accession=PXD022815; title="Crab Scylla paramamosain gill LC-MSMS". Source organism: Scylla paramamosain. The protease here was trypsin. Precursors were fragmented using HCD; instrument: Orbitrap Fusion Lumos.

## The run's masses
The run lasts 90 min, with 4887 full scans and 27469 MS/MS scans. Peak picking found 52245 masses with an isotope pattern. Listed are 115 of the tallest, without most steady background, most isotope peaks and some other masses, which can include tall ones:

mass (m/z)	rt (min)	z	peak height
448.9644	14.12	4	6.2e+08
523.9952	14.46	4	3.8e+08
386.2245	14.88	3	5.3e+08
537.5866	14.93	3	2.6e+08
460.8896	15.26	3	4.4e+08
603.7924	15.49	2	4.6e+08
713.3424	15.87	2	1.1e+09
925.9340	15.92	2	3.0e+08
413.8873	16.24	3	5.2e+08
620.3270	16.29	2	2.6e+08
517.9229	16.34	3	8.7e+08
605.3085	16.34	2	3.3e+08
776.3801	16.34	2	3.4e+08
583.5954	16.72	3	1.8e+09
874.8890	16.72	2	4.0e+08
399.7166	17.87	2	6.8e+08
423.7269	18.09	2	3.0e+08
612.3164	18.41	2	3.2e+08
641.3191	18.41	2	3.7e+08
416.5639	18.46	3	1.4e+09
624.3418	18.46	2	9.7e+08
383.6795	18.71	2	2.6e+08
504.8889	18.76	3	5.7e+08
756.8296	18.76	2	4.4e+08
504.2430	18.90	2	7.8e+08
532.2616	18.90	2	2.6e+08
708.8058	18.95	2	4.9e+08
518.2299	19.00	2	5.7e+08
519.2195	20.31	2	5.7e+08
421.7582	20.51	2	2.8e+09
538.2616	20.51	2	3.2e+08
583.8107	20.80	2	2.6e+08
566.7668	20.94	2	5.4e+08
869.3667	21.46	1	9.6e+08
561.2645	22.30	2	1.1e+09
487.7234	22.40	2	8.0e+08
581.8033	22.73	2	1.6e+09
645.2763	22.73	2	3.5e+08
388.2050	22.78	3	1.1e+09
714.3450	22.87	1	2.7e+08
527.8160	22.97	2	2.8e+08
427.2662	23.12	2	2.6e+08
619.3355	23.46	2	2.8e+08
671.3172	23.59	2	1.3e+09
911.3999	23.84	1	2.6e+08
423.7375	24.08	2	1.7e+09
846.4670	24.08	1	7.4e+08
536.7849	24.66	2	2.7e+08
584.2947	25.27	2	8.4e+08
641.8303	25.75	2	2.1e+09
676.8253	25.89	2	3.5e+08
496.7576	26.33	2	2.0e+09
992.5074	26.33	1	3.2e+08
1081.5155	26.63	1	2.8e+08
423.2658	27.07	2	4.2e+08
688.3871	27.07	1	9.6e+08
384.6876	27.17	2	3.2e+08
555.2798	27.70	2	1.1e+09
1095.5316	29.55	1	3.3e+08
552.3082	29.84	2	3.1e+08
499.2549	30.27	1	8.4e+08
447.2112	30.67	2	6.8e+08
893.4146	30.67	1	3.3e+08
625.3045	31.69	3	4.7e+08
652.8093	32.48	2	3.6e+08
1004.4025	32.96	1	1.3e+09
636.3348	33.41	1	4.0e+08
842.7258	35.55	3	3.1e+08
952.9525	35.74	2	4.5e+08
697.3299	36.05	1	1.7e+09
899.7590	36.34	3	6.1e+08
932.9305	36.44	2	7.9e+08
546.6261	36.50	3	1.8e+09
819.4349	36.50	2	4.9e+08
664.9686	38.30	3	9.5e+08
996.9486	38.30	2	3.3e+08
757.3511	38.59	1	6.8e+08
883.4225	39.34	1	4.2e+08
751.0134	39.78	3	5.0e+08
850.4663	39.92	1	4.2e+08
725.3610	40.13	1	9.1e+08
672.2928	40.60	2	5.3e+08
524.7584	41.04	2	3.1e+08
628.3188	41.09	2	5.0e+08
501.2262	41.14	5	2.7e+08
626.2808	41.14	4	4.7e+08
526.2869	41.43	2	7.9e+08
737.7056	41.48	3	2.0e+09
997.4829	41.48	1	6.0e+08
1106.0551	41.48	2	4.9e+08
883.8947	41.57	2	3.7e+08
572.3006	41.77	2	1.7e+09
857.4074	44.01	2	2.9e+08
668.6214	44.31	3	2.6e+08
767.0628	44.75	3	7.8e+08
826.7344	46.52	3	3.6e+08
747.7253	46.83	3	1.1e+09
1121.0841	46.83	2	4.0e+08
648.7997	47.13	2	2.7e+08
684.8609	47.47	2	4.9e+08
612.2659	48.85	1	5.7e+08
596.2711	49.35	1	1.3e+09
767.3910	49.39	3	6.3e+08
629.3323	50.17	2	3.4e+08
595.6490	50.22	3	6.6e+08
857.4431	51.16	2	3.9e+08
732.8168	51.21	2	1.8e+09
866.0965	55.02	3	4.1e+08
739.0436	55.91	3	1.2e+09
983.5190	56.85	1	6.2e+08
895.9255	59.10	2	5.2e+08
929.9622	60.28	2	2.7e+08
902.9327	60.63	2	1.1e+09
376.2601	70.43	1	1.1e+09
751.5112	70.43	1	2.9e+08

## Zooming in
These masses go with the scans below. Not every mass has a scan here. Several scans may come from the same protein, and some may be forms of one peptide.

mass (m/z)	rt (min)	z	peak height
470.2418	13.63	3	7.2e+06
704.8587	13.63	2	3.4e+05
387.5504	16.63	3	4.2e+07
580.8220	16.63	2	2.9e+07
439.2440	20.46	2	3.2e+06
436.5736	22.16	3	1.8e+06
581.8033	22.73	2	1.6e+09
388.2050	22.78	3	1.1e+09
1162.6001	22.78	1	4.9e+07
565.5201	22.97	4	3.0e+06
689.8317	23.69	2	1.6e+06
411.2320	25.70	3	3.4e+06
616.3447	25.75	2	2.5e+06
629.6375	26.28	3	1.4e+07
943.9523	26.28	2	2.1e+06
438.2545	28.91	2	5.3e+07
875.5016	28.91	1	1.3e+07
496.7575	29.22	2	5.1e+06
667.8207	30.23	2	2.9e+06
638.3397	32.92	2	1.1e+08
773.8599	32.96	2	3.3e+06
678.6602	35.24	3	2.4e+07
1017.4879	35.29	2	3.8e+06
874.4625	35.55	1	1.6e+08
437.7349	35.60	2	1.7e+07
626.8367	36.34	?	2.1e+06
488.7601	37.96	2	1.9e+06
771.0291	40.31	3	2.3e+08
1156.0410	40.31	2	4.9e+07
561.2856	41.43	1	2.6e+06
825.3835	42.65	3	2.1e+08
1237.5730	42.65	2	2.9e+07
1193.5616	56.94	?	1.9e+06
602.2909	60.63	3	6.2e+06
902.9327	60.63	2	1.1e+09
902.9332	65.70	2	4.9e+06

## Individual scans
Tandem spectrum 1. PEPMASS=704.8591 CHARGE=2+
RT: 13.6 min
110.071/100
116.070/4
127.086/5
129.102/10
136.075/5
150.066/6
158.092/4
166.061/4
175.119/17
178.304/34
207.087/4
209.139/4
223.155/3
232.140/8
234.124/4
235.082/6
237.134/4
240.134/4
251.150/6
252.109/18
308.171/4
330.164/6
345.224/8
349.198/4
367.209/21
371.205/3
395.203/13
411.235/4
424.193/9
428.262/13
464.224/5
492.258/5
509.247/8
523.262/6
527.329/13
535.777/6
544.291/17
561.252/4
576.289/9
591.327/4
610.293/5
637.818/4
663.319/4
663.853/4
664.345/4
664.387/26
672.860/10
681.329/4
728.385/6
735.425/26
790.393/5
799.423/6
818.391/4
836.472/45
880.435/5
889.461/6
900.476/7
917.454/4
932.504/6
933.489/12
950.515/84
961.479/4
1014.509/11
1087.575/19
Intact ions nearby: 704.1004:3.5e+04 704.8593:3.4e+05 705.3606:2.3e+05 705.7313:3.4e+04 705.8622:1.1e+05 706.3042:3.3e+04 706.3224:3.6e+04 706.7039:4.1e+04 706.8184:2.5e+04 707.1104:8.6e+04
Matches:
1. GSLHNTAHVM[+15.9949]LGR, probability 0.99
Fragment annotation:
immonium H 110.07
y1-NH3 158.09
y1 175.12
y2 232.14
b3-H2O 240.13
int. AHV 308.17
y3 345.22
a4 367.21
b4 395.20
int. HNTA 424.19
y4-CH4SO 428.26
y4 492.26
b5 509.25
y5-CH4SO 527.33
y10-CH4SO++ 544.29
y10++ 576.29
y5 591.33
b6 610.29
b7-H2O 663.32
y6-CH4SO 664.39
parent-CH4SO++ 672.86
b7 681.33
y6 728.39
y7-CH4SO 735.43
a8 790.39
y7 799.42
b8 818.39
y8-CH4SO 836.47
a9 889.46
y8 900.48
b9 917.45
y9-CH4SO 950.52
y9 1014.51
y10-CH4SO 1087.58

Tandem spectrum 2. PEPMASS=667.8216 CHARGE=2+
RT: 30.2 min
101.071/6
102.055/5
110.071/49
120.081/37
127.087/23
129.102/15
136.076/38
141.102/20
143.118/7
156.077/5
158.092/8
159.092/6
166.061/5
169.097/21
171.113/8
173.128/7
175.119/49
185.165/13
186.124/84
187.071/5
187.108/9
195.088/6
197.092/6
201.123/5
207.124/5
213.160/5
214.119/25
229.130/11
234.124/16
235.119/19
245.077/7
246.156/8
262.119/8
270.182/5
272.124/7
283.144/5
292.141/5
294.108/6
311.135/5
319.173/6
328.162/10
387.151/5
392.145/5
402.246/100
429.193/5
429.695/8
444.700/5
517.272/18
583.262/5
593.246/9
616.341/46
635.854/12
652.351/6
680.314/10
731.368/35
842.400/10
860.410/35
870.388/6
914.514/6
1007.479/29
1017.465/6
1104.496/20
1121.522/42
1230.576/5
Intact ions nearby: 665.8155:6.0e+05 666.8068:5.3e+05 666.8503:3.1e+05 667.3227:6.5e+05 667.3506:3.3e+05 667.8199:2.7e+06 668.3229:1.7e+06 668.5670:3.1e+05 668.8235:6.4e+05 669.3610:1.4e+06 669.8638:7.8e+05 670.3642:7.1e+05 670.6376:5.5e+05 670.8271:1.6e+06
Matches:
1. NVNFEDVDGVAR, probability 0.99
Fragment annotation:
immonium E 102.06
immonium F 120.08
int. VA-CO 143.12
y1-NH3 158.09
int. VA 171.11
y1 175.12
a2 186.12
b2-NH3 197.09
b2 214.12
y2-NH3 229.13
int. NF-CO 234.12
int. ED 245.08
y2 246.16
int. NF 262.12
int. VDG 272.12
b3-NH3 311.14
b3 328.16
int. DVDG 387.15
int. FED 392.15
y4 402.25
y5 517.27
y6 616.34
y7 731.37
y8-H2O 842.40
y8 860.41
y9 1007.48
y10-NH3 1104.50
y10 1121.52

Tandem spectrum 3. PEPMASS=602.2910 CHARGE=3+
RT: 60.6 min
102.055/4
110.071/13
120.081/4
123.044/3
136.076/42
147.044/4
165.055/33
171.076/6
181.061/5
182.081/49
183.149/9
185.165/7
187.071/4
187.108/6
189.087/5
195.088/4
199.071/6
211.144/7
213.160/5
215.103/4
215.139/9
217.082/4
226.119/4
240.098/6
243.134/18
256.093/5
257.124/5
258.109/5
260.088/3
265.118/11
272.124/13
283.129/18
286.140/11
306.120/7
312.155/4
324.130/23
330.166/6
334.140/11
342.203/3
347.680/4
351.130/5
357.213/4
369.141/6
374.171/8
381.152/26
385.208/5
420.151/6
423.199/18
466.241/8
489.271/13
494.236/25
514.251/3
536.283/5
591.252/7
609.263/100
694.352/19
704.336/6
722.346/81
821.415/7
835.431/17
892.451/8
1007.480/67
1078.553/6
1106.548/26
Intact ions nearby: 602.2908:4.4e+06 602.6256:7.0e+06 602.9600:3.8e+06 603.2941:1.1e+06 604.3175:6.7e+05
Matches:
1. DAHGIDILGDVIESSTY, probability 0.99
Fragment annotation:
immonium E 102.06
immonium H 110.07
immonium Y 136.08
int. ST-H2O 171.08
y1 182.08
int. VI-CO 185.17
b2 187.07
int. DV-CO 187.11
int. ST 189.09
int. HG 195.09
int. ES-H2O 199.07
int. VI 213.16
int. DV 215.10
int. IE-CO 215.14
int. ES 217.08
int. IE 243.13
y2-H2O 265.12
int. GDV 272.12
y2 283.13
int. GID 286.14
b3-H2O 306.12
int. IES-H2O 312.16
b3 324.13
int. IES 330.17
int. IDI 342.20
b4 381.15
int. LGDV 385.21
int. HGID 423.20
a5 466.24
b5 494.24
b6-H2O 591.25
b6 609.26
a7 694.35
b7-H2O 704.34
b7 722.35
b8 835.43
b9 892.45
b10 1007.48
a11 1078.55
b11 1106.55

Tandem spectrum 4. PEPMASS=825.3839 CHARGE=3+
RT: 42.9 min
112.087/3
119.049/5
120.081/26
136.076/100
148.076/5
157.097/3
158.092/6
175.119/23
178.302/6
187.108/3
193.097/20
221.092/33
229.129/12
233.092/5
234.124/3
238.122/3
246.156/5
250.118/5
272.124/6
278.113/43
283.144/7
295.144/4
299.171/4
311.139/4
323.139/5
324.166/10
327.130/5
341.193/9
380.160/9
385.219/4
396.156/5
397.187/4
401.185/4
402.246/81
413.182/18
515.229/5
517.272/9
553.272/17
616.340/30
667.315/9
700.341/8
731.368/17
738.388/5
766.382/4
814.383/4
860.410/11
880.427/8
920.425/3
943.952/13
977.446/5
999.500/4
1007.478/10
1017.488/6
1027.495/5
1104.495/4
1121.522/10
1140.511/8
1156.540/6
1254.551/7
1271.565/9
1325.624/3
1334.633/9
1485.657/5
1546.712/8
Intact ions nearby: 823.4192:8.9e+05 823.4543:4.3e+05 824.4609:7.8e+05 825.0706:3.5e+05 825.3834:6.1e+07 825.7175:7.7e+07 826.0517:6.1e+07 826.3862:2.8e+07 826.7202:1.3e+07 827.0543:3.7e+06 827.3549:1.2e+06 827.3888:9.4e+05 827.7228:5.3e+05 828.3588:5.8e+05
Against scan 2, the neutral mass is about 1139.50 Da heavier. Shared peaks include scan 2's y2, y4, y5, y6, y7, y8, y9 and y10.
Matches:
1. YGGYFPSRPDNVNFEDVDGVAR, probability 0.99
Fragment annotation:
immonium R-NH3 112.09
immonium F 120.08
immonium Y 136.08
int. GV 157.10
y1-NH3 158.09
y1 175.12
a2 193.10
b2 221.09
y2-NH3 229.13
y2 246.16
a3 250.12
int. VDG 272.12
b3 278.11
int. YF-CO 283.14
int. YF 311.14
int. PDN 327.13
int. PSR 341.19
y4-NH3 385.22
y4 402.25
y5 517.27
int. PSRPD 553.27
y6 616.34
int. PSRPDN 667.32
y7 731.37
y8 860.41
y17++ 943.95
y9 1007.48
y18++ 1017.49
y10-NH3 1104.50
y10 1121.52
b10 1140.51
b11 1254.55
y12 1334.63
y14 1546.71

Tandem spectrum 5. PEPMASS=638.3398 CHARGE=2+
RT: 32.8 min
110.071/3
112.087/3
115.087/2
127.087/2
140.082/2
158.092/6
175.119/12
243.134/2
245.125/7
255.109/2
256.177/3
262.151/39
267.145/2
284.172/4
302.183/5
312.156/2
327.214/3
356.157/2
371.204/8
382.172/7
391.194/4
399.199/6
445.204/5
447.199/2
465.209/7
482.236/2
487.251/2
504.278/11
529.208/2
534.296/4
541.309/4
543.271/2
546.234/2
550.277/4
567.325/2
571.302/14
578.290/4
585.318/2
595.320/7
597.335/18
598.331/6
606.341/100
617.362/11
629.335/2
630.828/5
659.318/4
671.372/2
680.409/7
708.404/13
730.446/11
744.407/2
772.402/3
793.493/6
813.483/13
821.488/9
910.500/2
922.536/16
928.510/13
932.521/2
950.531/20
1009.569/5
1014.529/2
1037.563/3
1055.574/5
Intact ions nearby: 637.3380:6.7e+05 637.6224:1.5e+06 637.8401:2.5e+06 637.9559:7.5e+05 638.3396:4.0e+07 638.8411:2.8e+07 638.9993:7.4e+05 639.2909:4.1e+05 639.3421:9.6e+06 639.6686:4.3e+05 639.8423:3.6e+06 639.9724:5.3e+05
Matches:
1. [+27.9949]-VRDM[+15.9949]LILESR, probability 0.90
Fragment annotation:
immonium R-NH3 112.09
y1-NH3 158.09
y1 175.12
y2-NH3 245.13
a2 256.18
y2 262.15
b2-NH3 267.15
b2 284.17
a3 371.20
b3-NH3 382.17
y3 391.19
b3 399.20
b4-CH4SO 482.24
y4-NH3 487.25
y4 504.28
b4-NH3 529.21
b4 546.23
b5-CH4SO 595.32
parent-CH4SO++ 606.34
y5 617.36
parent-H2O++ 629.34
b5 659.32
b6-CH4SO 708.40
y6 730.45
a6 744.41
b6 772.40
y7-CH4SO 813.48
b7-CH4SO 821.49
y8-CH4SO 928.51
b8-CH4SO 950.53
b8 1014.53
b9-CH4SO 1037.56

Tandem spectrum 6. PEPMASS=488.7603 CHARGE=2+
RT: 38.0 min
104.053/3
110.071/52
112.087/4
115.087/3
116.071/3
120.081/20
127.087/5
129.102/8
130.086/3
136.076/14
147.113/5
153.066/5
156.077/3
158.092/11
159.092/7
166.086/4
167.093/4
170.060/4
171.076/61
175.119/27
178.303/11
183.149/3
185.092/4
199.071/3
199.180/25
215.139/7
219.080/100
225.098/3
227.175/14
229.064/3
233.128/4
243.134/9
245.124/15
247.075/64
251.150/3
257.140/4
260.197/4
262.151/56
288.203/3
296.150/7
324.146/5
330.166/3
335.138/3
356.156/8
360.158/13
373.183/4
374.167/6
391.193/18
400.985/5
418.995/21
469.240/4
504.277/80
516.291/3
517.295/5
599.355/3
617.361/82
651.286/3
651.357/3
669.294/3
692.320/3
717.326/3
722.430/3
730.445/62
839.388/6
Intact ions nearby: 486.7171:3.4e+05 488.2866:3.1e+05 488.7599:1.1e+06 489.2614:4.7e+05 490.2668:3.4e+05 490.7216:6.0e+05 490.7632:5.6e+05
Against scan 5, the neutral mass is about 299.16 Da lighter. Recurring here: scan 5's y1, y2, y3, y4, y5 and y6. Shifted by that mass: scan 5's b4 to 247.08 (b2 here), b5 to 360.16 (b3 here).
Matches:
1. DMLILESR, probability 0.99
Fragment annotation:
immonium M 104.05
immonium R-NH3 112.09
y1-NH3 158.09
y1 175.12
int. LI-CO 199.18
int. LE-CO 215.14
a2 219.08
int. LI 227.18
b2-H2O 229.06
int. LE 243.13
y2-NH3 245.12
b2 247.08
y2 262.15
int. LES 330.17
b3 360.16
y3-H2O 373.18
y3-NH3 374.17
y3 391.19
y4 504.28
y5-H2O 599.36
y5 617.36
y6 730.45

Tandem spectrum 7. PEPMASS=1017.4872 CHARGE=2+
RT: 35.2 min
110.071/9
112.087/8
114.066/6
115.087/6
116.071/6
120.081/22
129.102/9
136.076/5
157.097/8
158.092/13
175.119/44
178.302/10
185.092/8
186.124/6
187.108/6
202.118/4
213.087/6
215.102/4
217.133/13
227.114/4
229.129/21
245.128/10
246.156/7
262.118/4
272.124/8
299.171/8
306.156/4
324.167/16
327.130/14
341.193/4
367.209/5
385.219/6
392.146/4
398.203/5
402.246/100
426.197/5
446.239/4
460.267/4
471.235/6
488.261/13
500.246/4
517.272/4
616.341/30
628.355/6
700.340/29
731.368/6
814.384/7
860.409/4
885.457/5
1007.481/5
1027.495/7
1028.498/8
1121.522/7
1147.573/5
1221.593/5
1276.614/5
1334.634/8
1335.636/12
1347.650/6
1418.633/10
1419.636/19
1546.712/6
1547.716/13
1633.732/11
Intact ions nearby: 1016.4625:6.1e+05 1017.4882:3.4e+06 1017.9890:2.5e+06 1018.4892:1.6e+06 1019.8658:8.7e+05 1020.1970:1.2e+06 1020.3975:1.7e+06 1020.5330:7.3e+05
Compared with scan 4, this peptide measures about 440.17 Da lighter. The peaks in common include that scan's y5, y6, y7, y8, y9, y10, y12 and y14. Shifted by that mass: that scan's b10 to 700.34 (b6 here), b11 to 814.38 (b7 here).
Matches:
1. FPSRPDNVNFEDVDGVAR, probability 0.99
Fragment annotation:
immonium R-NH3 112.09
immonium F 120.08
int. GV-CO 129.10
int. GV 157.10
y1-NH3 158.09
y1 175.12
int. PS 185.09
int. DV-CO 187.11
int. PD 213.09
int. DV 215.10
a2 217.13
y2-NH3 229.13
b2 245.13
y2 246.16
int. NF 262.12
int. VDG 272.12
int. PDN 327.13
int. PSR 341.19
y4-NH3 385.22
int. FED 392.15
y4 402.25
int. PDNV 426.20
a4 460.27
b4-NH3 471.24
b4 488.26
y5-NH3 500.25
y5 517.27
y6 616.34
b6 700.34
y7 731.37
b7 814.38
y8 860.41
y9 1007.48
b9 1027.50
b9 iso1 1028.50
y10 1121.52
y12 1334.63
y12 iso1 1335.64
b12 1418.63
y14 1546.71

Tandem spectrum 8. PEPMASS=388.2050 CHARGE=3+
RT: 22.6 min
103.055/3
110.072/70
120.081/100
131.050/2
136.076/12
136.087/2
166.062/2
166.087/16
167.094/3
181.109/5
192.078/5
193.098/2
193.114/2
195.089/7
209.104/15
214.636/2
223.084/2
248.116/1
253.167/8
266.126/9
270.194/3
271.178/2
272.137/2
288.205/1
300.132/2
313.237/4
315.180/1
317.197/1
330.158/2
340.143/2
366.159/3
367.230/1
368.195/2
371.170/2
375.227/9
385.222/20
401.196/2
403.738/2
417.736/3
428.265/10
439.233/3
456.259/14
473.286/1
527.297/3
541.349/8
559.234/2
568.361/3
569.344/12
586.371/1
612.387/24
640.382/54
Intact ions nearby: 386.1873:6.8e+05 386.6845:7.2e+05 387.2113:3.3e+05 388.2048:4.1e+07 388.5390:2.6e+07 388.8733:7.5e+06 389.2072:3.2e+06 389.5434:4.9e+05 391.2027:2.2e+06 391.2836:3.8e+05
Matches:
1. IRDAIAHGYF, probability 0.99
Fragment annotation:
immonium H 110.07
immonium F 120.08
immonium Y 136.08
y1 166.09
int. HG-CO 167.09
int. AH-CO 181.11
b3++ 193.11
int. HG 195.09
int. AH 209.10
b2-NH3 253.17
int. AHG 266.13
b2 270.19
int. RD 272.14
b3-NH3 368.20
b3 385.22
b8++ 417.74
a4 428.27
b4-NH3 439.23
b4 456.26
a5 541.35
b5 569.34
a6 612.39
b6 640.38

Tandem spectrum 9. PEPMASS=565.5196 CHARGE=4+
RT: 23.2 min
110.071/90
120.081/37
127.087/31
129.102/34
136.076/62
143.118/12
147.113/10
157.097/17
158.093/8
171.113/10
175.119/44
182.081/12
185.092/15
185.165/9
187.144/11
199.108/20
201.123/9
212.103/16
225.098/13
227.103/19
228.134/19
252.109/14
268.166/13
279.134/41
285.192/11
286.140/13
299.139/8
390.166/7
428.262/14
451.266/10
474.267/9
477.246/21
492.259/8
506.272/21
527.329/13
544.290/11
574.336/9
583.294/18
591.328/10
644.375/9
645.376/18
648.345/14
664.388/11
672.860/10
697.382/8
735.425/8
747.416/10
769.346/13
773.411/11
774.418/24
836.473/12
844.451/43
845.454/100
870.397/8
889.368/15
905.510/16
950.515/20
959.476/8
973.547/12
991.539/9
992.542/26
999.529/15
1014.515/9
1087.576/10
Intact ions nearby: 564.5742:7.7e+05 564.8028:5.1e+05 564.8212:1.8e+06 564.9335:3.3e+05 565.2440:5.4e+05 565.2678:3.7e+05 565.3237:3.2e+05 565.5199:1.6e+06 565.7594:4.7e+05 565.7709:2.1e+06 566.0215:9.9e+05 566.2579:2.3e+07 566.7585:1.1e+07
Compared with scan 1, the neutral mass is about 850.35 Da heavier. The peaks in common include that scan's y1, y4, y5 and y9.
Matches:
1. SPNPEYYGSLHNTAHVM[+15.9949]LGR, probability 0.75
Fragment annotation:
immonium H 110.07
immonium Y 136.08
a2 157.10
y1-NH3 158.09
y1 175.12
b2 185.09
b3 299.14
int. PEY 390.17
y4-CH4SO 428.26
y4 492.26
y5-CH4SO 527.33
y5 591.33
y6-CH4SO 664.39
y7-CH4SO 735.43
y8-CH4SO 836.47
y9-CH4SO 950.52
y9 1014.52
y10-CH4SO 1087.58

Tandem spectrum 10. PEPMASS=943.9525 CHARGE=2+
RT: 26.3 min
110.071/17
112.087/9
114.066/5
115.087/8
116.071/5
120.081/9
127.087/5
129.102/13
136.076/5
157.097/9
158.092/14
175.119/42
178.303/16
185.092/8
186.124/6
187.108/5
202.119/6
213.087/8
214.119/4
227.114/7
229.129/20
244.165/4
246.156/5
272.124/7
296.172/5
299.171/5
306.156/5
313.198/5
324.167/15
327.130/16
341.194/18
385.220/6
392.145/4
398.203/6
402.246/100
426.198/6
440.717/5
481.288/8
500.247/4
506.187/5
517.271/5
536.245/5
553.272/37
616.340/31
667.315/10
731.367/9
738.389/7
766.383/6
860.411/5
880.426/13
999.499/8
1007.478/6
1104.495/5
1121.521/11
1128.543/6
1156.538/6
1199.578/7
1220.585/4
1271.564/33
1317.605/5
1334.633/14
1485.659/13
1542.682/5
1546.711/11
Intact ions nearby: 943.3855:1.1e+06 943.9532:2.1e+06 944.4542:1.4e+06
Relative to scan 7, the neutral mass is about 147.07 Da lighter. Recurring here: that scan's y5, y6, y7, y8, y9, y10, y12 and y14. Moved by the same mass: that scan's b4 to 341.19 (b3 here), b6 to 553.27 (b5 here), b7 to 667.32 (b6 here), b9 to 880.43 (b8 here), b12 to 1271.56 (b11 here).
Matches:
1. PSRPDNVNFEDVDGVAR, probability 0.99
Fragment annotation:
immonium R-NH3 112.09
immonium F 120.08
a2 157.10
y1-NH3 158.09
y1 175.12
b2 185.09
int. NV-CO 186.12
int. PD 213.09
int. NV 214.12
y2-NH3 229.13
y2 246.16
int. VDG 272.12
a3 313.20
b3-NH3 324.17
int. PDN 327.13
b3 341.19
y4-NH3 385.22
int. FED 392.15
y4 402.25
int. PDNV 426.20
b8++ 440.72
y5-NH3 500.25
int. NFED 506.19
y5 517.27
b5-NH3 536.25
b5 553.27
y6 616.34
b6 667.32
y7 731.37
a7 738.39
b7 766.38
y8 860.41
b8 880.43
y9 1007.48
y10-NH3 1104.50
y10 1121.52
a10 1128.54
b10 1156.54
y11 1220.59
b11 1271.56
y12-NH3 1317.61
y12 1334.63
b13 1485.66
b14 1542.68
y14 1546.71

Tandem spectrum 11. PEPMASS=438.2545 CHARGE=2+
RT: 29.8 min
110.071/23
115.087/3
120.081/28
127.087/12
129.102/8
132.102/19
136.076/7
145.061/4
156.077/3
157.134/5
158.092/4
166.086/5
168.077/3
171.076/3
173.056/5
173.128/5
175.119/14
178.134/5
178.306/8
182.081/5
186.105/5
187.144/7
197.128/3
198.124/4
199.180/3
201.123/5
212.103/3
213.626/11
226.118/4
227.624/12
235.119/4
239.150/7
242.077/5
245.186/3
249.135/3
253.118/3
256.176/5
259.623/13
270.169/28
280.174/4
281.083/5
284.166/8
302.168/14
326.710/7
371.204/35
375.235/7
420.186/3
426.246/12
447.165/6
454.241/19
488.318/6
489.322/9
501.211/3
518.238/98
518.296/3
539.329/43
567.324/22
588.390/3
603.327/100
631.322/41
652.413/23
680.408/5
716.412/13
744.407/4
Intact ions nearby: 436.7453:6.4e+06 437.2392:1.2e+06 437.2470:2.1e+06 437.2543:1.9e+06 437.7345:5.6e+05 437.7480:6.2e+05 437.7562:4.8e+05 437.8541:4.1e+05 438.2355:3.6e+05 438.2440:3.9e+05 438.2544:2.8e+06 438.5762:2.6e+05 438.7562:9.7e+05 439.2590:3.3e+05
Matches:
1. VRDM[+15.9949]LIL, probability 0.98
Fragment annotation:
y1 132.10
b2-NH3 239.15
y2 245.19
b2 256.18
b4++ 259.62
b3 371.20
b4-CH4SO 454.24
b4-NH3 501.21
b4 518.24
b5-CH4SO 567.32
a5 603.33
b5 631.32
b6-CH4SO 680.41
a6 716.41
b6 744.41

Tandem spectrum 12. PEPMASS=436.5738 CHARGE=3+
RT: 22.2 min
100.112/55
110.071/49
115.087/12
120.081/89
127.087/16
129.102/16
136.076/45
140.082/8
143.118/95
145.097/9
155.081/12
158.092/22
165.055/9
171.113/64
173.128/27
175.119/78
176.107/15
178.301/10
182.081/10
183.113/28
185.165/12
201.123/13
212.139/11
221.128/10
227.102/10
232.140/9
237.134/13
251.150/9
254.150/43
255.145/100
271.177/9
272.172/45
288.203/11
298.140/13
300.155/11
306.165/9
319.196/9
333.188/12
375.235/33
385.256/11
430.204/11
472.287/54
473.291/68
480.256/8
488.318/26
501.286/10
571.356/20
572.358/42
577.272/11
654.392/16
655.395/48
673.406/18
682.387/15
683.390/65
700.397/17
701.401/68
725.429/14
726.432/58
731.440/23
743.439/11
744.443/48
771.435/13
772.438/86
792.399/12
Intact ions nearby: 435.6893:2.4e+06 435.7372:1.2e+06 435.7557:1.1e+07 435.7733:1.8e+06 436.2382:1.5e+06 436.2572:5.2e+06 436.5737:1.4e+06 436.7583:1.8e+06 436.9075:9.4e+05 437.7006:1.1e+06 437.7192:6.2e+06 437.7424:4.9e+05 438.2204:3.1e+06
Matches:
1. FTGRDGSVISIR, probability 0.85
Fragment annotation:
immonium F 120.08
y1-NH3 158.09
y1 175.12
a2 221.13
y2-NH3 271.18
y2 288.20
y3 375.24
y4 488.32
b5 577.27
y7 731.44

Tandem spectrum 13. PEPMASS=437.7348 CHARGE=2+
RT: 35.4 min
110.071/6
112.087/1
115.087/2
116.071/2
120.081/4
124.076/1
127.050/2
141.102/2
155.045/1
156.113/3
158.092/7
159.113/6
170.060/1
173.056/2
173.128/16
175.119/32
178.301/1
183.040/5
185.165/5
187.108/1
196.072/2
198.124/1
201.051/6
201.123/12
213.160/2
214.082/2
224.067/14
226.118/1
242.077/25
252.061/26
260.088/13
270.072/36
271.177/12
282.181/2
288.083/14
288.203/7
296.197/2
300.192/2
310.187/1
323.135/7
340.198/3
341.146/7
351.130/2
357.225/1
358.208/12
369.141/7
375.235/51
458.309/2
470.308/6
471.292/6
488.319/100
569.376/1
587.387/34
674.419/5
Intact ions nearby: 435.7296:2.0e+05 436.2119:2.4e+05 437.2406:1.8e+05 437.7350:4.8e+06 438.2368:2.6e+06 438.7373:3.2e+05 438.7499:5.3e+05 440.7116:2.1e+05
Against scan 12, this peptide measures about 433.24 Da lighter. The peaks in common include scan 12's y1, y2, y3 and y4.
Matches:
1. [+27.9949]-DGSVISIR, probability 0.90
Fragment annotation:
immonium R-NH3 112.09
y1-NH3 158.09
int. SV-CO 159.11
a2 173.06
int. IS-CO 173.13
y1 175.12
b2-H2O 183.04
int. VI-CO 185.17
int. SV 187.11
b2 201.05
int. IS 201.12
int. VI 213.16
a3 260.09
b3-H2O 270.07
y2-NH3 271.18
int. SVI-H2O 282.18
b3 288.08
y2 288.20
int. SVI 300.19
y3-H2O 357.23
y3-NH3 358.21
b4-H2O 369.14
y3 375.24
y4-H2O 470.31
y4-NH3 471.29
y4 488.32
y5-H2O 569.38
y5 587.39
y6 674.42

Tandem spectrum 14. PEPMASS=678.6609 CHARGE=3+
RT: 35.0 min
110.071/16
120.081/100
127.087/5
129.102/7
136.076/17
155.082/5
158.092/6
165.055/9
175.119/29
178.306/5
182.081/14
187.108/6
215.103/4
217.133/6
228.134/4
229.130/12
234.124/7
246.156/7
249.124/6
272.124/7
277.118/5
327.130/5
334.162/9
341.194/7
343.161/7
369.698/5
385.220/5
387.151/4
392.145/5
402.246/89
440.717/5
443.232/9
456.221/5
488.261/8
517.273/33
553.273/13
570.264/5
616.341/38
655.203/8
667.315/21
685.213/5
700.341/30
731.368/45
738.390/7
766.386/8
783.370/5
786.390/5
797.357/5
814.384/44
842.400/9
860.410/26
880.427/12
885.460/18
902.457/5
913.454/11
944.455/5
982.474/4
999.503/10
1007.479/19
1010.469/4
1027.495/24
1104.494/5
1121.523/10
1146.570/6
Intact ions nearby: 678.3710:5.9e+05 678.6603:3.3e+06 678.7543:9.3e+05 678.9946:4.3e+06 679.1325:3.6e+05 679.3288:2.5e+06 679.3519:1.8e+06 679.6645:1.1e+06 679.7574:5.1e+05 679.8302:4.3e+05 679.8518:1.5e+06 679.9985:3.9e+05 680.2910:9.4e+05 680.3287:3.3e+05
Same neutral mass as scan 7, in a different charge state and at about the same time. Shared peaks include that scan's y2, y4, y5, y6, y7, y8, y9 and y10.
Matches:
1. FPSRPDNVNFEDVDGVAR, probability 0.99
Fragment annotation:
immonium F 120.08
y1-NH3 158.09
y1 175.12
int. DV-CO 187.11
int. DV 215.10
a2 217.13
int. GVA 228.13
y2-NH3 229.13
y2 246.16
int. FE-CO 249.12
int. VDG 272.12
int. FE 277.12
int. PDN 327.13
int. PSR 341.19
int. DGVA 343.16
y4-NH3 385.22
int. DVDG 387.15
int. FED 392.15
y4 402.25
int. SRPD 456.22
b4 488.26
y5 517.27
int. PSRPD 553.27
y6 616.34
int. PSRPDN 667.32
b6 700.34
y7 731.37
a7 786.39
b7-NH3 797.36
b7 814.38
y8-H2O 842.40
y8 860.41
a8 885.46
b8 913.45
a9 999.50
y9 1007.48
b9-NH3 1010.47
b9 1027.50
y10-NH3 1104.49
y10 1121.52

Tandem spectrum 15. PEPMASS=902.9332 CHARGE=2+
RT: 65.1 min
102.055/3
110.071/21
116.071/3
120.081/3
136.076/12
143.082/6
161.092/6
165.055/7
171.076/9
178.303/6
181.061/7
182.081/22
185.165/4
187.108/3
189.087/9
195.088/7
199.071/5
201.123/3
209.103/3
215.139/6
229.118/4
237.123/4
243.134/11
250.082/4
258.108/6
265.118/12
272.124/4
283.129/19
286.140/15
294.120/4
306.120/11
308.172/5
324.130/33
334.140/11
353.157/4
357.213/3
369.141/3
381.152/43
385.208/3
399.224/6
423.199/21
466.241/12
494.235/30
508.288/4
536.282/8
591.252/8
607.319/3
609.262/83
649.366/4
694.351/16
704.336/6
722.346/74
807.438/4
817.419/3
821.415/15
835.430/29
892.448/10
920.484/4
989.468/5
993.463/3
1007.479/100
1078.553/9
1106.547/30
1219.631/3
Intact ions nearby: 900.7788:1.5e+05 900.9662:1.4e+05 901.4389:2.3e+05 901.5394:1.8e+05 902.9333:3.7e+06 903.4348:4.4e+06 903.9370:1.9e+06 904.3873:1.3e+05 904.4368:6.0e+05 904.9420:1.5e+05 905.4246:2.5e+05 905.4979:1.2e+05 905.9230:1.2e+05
Same neutral mass as scan 3, in a different charge state, but 5 min later. Recurring here: that scan's b6, b7, b8, b9, b10, b11, y1 and y2.
Matches:
1. DAHGIDILGDVIESSTY, probability 0.99
Fragment annotation:
immonium E 102.06
immonium H 110.07
immonium Y 136.08
int. ST-CO 161.09
int. ST-H2O 171.08
y1 182.08
int. ST 189.09
int. HG 195.09
int. ID-CO 201.12
int. AH 209.10
int. IE-CO 215.14
int. ID 229.12
int. IE 243.13
y2-H2O 265.12
int. GDV 272.12
y2 283.13
int. GID 286.14
b3-H2O 306.12
int. HGI 308.17
b3 324.13
a4 353.16
b4 381.15
int. LGDV 385.21
int. GIDI 399.22
int. HGID 423.20
a5 466.24
b5 494.24
b6-H2O 591.25
b6 609.26
a7 694.35
b7-H2O 704.34
b7 722.35
a8 807.44
b8-H2O 817.42
b8 835.43
b9 892.45
b10-H2O 989.47
b10 1007.48
a11 1078.55
b11 1106.55
b12 1219.63

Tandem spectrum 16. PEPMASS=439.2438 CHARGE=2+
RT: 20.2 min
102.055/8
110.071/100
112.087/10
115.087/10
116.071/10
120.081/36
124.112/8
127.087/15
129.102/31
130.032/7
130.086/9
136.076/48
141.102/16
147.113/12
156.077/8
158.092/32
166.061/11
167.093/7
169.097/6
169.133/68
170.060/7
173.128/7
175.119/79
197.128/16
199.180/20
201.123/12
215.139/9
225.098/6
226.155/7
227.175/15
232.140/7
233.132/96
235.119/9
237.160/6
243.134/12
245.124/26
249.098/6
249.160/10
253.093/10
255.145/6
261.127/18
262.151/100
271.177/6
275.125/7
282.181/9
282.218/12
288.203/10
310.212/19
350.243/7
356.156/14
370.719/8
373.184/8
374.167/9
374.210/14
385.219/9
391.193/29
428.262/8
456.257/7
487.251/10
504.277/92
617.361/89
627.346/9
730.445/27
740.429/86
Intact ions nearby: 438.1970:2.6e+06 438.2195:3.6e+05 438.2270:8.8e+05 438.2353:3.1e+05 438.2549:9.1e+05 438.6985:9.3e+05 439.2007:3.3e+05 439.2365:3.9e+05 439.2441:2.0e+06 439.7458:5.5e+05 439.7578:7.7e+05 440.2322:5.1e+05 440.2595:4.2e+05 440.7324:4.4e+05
Relative to scan 6, this peptide measures about 99.03 Da lighter. The peaks in common include scan 6's y1, y2, y3, y4, y5 and y6. Moved by the same mass: scan 6's b3 to 261.13 (b2 here).
Matches:
1. M[+15.9949]LILESR, probability 0.99
Fragment annotation:
immonium E 102.06
immonium R-NH3 112.09
y1-NH3 158.09
y1 175.12
b2-CH4SO 197.13
int. LI-CO 199.18
int. LE-CO 215.14
int. LI 227.18
a2 233.13
int. LE 243.13
y2-NH3 245.12
b2 261.13
y2 262.15
b3-CH4SO 310.21
y3-H2O 373.18
y3-NH3 374.17
b3 374.21
y3 391.19
y4-NH3 487.25
y4 504.28
y5 617.36
y6 730.45

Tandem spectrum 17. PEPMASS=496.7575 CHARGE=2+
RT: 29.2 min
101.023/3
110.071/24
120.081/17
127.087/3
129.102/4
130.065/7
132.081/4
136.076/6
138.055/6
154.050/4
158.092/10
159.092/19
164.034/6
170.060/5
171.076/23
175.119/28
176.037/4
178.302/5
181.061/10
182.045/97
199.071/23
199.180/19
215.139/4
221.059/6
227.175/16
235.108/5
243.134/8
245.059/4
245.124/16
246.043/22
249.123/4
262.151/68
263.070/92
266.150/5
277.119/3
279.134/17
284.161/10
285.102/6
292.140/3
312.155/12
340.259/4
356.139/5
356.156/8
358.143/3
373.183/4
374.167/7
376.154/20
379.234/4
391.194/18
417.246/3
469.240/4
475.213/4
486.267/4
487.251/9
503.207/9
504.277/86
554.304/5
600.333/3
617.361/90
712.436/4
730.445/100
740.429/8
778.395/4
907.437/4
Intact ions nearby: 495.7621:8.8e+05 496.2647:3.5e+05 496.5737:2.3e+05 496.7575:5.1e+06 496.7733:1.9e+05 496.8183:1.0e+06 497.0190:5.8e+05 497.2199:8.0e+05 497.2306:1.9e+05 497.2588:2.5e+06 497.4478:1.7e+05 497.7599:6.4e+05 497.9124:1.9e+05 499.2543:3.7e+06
Against scan 6, this peptide measures about 15.99 Da heavier. The peaks in common include that scan's y1, y2, y3, y4, y5 and y6. Shifted by that mass: scan 6's b2 to 263.07, b3 to 376.15.
Matches:
1. DM[+15.9949]LILESR, probability 0.99
Fragment annotation:
y1-NH3 158.09
y1 175.12
b2-CH4SO 199.07
int. LI-CO 199.18
int. LE-CO 215.14
int. LI 227.18
int. LE 243.13
b2-H2O 245.06
y2-NH3 245.12
y2 262.15
b2 263.07
b3-CH4SO 312.16
int. LIL 340.26
b3-H2O 358.14
y3-H2O 373.18
y3-NH3 374.17
b3 376.15
y3 391.19
y4-H2O 486.27
y4-NH3 487.25
y4 504.28
y5-NH3 600.33
y5 617.36
y6-H2O 712.44
y6 730.45

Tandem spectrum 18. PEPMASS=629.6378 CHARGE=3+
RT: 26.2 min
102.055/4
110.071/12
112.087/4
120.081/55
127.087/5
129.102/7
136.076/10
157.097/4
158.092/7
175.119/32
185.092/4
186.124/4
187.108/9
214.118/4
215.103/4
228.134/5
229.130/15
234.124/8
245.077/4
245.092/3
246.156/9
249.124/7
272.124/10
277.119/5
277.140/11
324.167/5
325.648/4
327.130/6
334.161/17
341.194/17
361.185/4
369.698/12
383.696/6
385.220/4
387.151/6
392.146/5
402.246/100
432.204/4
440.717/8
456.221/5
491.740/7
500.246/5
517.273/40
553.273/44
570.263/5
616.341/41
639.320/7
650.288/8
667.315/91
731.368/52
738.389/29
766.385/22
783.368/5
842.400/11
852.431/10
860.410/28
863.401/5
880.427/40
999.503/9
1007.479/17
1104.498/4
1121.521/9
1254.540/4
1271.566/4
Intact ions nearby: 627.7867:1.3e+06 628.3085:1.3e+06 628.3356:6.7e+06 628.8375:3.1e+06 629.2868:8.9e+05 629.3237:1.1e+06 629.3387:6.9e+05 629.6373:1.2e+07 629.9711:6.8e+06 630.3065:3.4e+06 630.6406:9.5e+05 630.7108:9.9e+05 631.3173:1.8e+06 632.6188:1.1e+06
Same neutral mass as scan 10, at another charge and at about the same time. Recurring here: scan 10's y2, y4, y5, y6, y7, y8, y9 and y10.
Matches:
1. PSRPDNVNFEDVDGVAR, probability 0.99
Fragment annotation:
immonium E 102.06
immonium R-NH3 112.09
immonium F 120.08
a2 157.10
y1-NH3 158.09
y1 175.12
b2 185.09
int. NV-CO 186.12
int. DV-CO 187.11
int. NV 214.12
int. DV 215.10
int. GVA 228.13
y2-NH3 229.13
int. ED 245.08
y2 246.16
int. FE-CO 249.12
int. VDG 272.12
int. FE 277.12
b5++ 277.14
b3-NH3 324.17
b6-NH3++ 325.65
int. PDN 327.13
b6++ 334.16
b3 341.19
int. VNF 361.19
b7++ 383.70
y4-NH3 385.22
int. DVDG 387.15
int. FED 392.15
y4 402.25
b8-NH3++ 432.20
b8++ 440.72
int. SRPD 456.22
y5-NH3 500.25
y5 517.27
b5 553.27
b10-NH3++ 570.26
y6 616.34
a6 639.32
b6-NH3 650.29
b6 667.32
y7 731.37
a7 738.39
b7 766.39
y8-H2O 842.40
a8 852.43
y8 860.41
b8-NH3 863.40
b8 880.43
y9 1007.48
y10-NH3 1104.50
y10 1121.52
b11-NH3 1254.54
b11 1271.57

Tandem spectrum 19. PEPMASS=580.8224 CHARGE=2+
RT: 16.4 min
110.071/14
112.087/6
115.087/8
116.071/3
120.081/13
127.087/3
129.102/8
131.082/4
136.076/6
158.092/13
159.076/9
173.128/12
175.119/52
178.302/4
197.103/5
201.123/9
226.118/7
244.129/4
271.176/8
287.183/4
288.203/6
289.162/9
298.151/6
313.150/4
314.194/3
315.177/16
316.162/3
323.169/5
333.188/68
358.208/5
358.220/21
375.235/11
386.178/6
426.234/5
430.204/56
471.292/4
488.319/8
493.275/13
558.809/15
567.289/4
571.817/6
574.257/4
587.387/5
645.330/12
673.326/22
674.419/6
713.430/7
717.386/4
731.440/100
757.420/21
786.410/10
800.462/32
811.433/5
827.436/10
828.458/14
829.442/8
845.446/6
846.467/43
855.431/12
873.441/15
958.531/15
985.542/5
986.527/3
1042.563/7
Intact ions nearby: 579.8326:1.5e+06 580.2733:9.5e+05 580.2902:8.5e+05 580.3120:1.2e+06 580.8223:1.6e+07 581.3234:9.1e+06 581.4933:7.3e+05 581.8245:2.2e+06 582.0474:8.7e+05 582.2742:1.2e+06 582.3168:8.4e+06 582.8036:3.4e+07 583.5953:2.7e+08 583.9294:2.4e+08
Relative to scan 12, this peptide measures about 147.07 Da lighter. Shared peaks include that scan's y1, y2, y3, y4 and y7. Shifted by that mass: that scan's b5 to 430.20 (b4 here).
Matches:
1. TGRDGSVISIR, probability 0.99
Fragment annotation:
immonium R-NH3 112.09
a2 131.08
y1-NH3 158.09
b2 159.08
int. IS-CO 173.13
y1 175.12
int. IS 201.12
int. GSV-H2O 226.12
int. GSV 244.13
y2-NH3 271.18
a3 287.18
y2 288.20
b3-NH3 298.15
b3 315.18
y3-NH3 358.21
y3 375.24
int. GRDG 386.18
b4 430.20
y4-NH3 471.29
y4 488.32
y9-NH3++ 493.28
parent-H2O++ 571.82
b6 574.26
y5 587.39
a7 645.33
b7 673.33
y6 674.42
y7-H2O 713.43
y7 731.44
b8 786.41
y8-H2O 828.46
y8-NH3 829.44
a9 845.45
y8 846.47
b9-H2O 855.43
b9 873.44
a10 958.53
y9-NH3 985.54
b10 986.53
y10-NH3 1042.56

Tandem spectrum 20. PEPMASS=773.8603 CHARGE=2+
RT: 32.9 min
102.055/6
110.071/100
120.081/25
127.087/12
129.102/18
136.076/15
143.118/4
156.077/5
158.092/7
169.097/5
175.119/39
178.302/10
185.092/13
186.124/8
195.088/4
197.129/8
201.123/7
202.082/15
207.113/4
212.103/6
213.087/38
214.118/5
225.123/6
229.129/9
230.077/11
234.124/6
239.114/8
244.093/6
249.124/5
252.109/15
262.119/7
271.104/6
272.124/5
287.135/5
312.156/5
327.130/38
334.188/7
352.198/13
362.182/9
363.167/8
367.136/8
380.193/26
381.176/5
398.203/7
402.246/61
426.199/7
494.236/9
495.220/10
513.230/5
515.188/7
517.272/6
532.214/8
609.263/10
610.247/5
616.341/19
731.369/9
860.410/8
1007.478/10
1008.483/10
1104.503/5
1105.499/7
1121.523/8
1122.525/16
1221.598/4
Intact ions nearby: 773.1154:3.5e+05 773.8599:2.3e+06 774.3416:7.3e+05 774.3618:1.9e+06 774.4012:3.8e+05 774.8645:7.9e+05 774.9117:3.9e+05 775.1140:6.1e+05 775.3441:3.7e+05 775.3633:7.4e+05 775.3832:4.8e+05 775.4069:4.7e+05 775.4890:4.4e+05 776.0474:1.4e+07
Relative to scan 2, this peptide measures about 212.08 Da heavier. Shared peaks include that scan's y1, y4, y5, y6, y7, y8, y9 and y10. Shifted by that mass: scan 2's b2 to 426.20 (b4 here).
Matches:
1. PDNVNFEDVDGVAR, probability 0.99
Fragment annotation:
immonium E 102.06
immonium F 120.08
y1-NH3 158.09
y1 175.12
a2 185.09
b2 213.09
y2-NH3 229.13
int. VDG 272.12
b3 327.13
a4 398.20
y4 402.25
b4 426.20
y5 517.27
y6 616.34
y7 731.37
y8 860.41
y9 1007.48
y9 iso1 1008.48
y10-NH3 1104.50
y10 1121.52

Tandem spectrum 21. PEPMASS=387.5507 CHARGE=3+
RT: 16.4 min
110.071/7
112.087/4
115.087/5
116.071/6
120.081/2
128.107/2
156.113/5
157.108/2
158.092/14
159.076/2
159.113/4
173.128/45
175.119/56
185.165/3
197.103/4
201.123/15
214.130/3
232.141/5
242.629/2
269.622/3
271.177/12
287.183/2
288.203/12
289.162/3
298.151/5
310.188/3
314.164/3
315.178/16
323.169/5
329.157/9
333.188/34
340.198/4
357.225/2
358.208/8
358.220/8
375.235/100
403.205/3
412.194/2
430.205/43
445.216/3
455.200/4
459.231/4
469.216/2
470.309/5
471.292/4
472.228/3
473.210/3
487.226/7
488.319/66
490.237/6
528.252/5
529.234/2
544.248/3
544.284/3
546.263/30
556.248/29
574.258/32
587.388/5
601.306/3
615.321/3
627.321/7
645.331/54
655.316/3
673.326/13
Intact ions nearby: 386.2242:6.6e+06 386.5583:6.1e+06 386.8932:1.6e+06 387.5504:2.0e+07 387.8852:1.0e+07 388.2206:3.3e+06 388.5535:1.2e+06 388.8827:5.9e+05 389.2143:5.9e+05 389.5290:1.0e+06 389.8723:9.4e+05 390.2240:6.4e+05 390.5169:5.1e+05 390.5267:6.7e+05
Same neutral mass as scan 19, in a different charge state and at about the same time. Recurring here: that scan's b4, b6, b7, y1, y2, y3, y4 and y5.
Matches:
1. TGRDGSVISIR, probability 0.99
Fragment annotation:
immonium R-NH3 112.09
y1-H2O 157.11
b3++ 158.09
b2 159.08
int. IS-CO 173.13
y1 175.12
int. IS 201.12
int. GR 214.13
y2-NH3 271.18
a3 287.18
y2 288.20
b3-NH3 298.15
b3 315.18
int. GRD 329.16
y3-H2O 357.23
y3-NH3 358.21
y3 375.24
b4-H2O 412.19
b4 430.21
a5 459.23
b5-H2O 469.22
y4-H2O 470.31
y4-NH3 471.29
b5 487.23
y4 488.32
a6 546.26
b6-H2O 556.25
b6 574.26
y5 587.39
a7 645.33
b7-H2O 655.32
b7 673.33

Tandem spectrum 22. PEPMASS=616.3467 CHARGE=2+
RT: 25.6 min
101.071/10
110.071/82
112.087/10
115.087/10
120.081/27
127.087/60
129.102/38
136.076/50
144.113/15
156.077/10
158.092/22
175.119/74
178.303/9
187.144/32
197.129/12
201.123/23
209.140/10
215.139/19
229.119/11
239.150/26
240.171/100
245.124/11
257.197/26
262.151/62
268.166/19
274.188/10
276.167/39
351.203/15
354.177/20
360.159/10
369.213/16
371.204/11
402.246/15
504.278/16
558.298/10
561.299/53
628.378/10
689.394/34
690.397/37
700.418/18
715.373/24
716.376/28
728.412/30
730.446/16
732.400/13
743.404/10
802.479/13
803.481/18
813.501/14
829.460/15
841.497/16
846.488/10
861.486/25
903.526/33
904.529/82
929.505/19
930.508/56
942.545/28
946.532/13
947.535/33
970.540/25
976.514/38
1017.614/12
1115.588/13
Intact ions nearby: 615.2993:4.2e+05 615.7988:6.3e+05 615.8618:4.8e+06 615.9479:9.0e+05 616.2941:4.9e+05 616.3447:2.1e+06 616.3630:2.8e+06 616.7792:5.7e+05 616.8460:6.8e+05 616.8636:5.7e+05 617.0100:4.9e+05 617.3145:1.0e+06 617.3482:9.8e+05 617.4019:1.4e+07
Compared with scan 6, this peptide measures about 255.17 Da heavier. Shared peaks include that scan's y1, y2, y4 and y6.
Matches:
1. VRDMLILESR, probability 0.99
Fragment annotation:
immonium R-NH3 112.09
y1-NH3 158.09
y1 175.12
b2-NH3 239.15
y2-NH3 245.12
y2 262.15
b3-NH3 354.18
int. DML 360.16
b3 371.20
y4 504.28
y9-NH3++ 558.30
a6 700.42
b6 728.41
y6 730.45
a7 813.50
b7 841.50
y7 861.49
a8 942.55
b8 970.54
y8 976.51
y9-NH3 1115.59

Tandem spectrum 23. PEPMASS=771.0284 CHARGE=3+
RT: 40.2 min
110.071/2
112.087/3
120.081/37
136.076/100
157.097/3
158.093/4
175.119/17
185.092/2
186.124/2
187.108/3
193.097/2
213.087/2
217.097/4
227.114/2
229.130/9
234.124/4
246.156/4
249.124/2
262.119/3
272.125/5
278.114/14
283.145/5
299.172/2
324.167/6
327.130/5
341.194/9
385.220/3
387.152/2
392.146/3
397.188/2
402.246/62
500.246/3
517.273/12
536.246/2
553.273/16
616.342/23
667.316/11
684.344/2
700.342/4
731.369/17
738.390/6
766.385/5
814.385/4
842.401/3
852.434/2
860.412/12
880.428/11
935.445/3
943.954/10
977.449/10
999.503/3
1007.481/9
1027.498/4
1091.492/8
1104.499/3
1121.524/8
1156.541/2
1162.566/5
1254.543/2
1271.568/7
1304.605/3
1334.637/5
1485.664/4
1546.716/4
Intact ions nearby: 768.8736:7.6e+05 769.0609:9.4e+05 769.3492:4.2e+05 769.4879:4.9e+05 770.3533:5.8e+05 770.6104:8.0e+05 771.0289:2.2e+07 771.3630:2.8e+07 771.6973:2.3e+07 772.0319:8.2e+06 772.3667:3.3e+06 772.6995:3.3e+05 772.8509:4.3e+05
Relative to scan 4, the neutral mass is about 163.07 Da lighter. Recurring here: that scan's y6, y7, y8, y9, y10, y12, y14 and y17++. Shifted by that mass: that scan's b10 to 977.45 (b9 here), b11 to 1091.49 (b10 here).
Matches:
1. GGYFPSRPDNVNFEDVDGVAR, probability 0.99
Fragment annotation:
immonium R-NH3 112.09
immonium F 120.08
immonium Y 136.08
int. GV 157.10
y1-NH3 158.09
y1 175.12
int. PS 185.09
int. PD 213.09
y2-NH3 229.13
int. NF-CO 234.12
y2 246.16
int. NF 262.12
int. VDG 272.13
b3 278.11
int. PDN 327.13
int. PSR 341.19
y4-NH3 385.22
int. DVDG 387.15
int. FED 392.15
y4 402.25
y5-NH3 500.25
y5 517.27
int. PSRPD 553.27
y6 616.34
int. PSRPDN 667.32
y7 731.37
y8-H2O 842.40
y8 860.41
y17-NH3++ 935.45
y17++ 943.95
b9 977.45
y9 1007.48
b10 1091.49
y10-NH3 1104.50
y10 1121.52
b12 1304.61
y12 1334.64
y14 1546.72

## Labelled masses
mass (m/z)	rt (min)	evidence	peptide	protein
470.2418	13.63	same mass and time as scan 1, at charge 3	GSLHNTAHVM[+15.9949]LGR	Hemocyanin subunit 1 (A0A0U1ZVT9)
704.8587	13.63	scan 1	GSLHNTAHVM[+15.9949]LGR	Hemocyanin subunit 1 (A0A0U1ZVT9)
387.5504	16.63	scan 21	TGRDGSVISIR	Hemocyanin subunit 1 (A0A0U1ZVT9)
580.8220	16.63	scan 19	TGRDGSVISIR	Hemocyanin subunit 1 (A0A0U1ZVT9)
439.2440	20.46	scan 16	M[+15.9949]LILESR	Hemocyanin subunit 1 (A0A0U1ZVT9)
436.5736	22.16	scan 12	FTGRDGSVISIR	Hemocyanin subunit 1 (A0A0U1ZVT9)
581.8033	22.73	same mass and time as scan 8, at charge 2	IRDAIAHGYF	Hemocyanin subunit 1 (A0A0U1ZVT9)
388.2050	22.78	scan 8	IRDAIAHGYF	Hemocyanin subunit 1 (A0A0U1ZVT9)
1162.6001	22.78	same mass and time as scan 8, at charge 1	IRDAIAHGYF	Hemocyanin subunit 1 (A0A0U1ZVT9)
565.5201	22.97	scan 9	SPNPEYYGSLHNTAHVM[+15.9949]LGR (uncertain)	Hemocyanin subunit 1 (A0A0U1ZVT9), if the peptide is right
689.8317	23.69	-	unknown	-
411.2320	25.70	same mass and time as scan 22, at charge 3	VRDMLILESR	Hemocyanin subunit 1 (A0A0U1ZVT9)
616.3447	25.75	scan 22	VRDMLILESR	Hemocyanin subunit 1 (A0A0U1ZVT9)
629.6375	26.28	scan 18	PSRPDNVNFEDVDGVAR	Hemocyanin subunit 1 (A0A0U1ZVT9)
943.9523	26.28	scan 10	PSRPDNVNFEDVDGVAR	Hemocyanin subunit 1 (A0A0U1ZVT9)
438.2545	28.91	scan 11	VRDM[+15.9949]LIL	Hemocyanin subunit 1 (A0A0U1ZVT9)
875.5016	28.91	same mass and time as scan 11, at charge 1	VRDM[+15.9949]LIL	Hemocyanin subunit 1 (A0A0U1ZVT9)
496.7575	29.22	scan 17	DM[+15.9949]LILESR	Hemocyanin subunit 1 (A0A0U1ZVT9)
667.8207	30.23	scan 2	NVNFEDVDGVAR	Hemocyanin subunit 1 (A0A0U1ZVT9)
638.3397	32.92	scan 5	[+27.9949]-VRDM[+15.9949]LILESR	Hemocyanin subunit 1 (A0A0U1ZVT9)
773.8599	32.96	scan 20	PDNVNFEDVDGVAR	Hemocyanin subunit 1 (A0A0U1ZVT9)
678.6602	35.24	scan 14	FPSRPDNVNFEDVDGVAR	Hemocyanin subunit 1 (A0A0U1ZVT9)
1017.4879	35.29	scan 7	FPSRPDNVNFEDVDGVAR	Hemocyanin subunit 1 (A0A0U1ZVT9)
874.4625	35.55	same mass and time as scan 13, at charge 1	[+27.9949]-DGSVISIR	Hemocyanin subunit 1 (A0A0U1ZVT9)
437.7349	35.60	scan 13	[+27.9949]-DGSVISIR	Hemocyanin subunit 1 (A0A0U1ZVT9)
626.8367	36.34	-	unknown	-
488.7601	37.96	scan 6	DMLILESR	Hemocyanin subunit 1 (A0A0U1ZVT9)
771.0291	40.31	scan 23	GGYFPSRPDNVNFEDVDGVAR	Hemocyanin subunit 1 (A0A0U1ZVT9)
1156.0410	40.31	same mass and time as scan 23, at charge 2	GGYFPSRPDNVNFEDVDGVAR	Hemocyanin subunit 1 (A0A0U1ZVT9)
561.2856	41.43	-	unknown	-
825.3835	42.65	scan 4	YGGYFPSRPDNVNFEDVDGVAR	Hemocyanin subunit 1 (A0A0U1ZVT9)
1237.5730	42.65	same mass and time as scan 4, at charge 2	YGGYFPSRPDNVNFEDVDGVAR	Hemocyanin subunit 1 (A0A0U1ZVT9)
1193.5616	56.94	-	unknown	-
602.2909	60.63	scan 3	DAHGIDILGDVIESSTY	Hemocyanin subunit 1 (A0A0U1ZVT9)
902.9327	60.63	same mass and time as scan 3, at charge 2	DAHGIDILGDVIESSTY	Hemocyanin subunit 1 (A0A0U1ZVT9)
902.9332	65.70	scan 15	DAHGIDILGDVIESSTY	Hemocyanin subunit 1 (A0A0U1ZVT9)

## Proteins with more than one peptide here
- Scans 1, 2, 3, 4, 5, 6, 7, 8, 10, 11, 12, 13, 14, 15, 16, 17, 18, 19, 20, 21, 22 and 23: 16 peptides of Hemocyanin subunit 1 (A0A0U1ZVT9). These scans cover residues 287-356 and 364-376 of its 676 residues. Scan 9 may belong here too.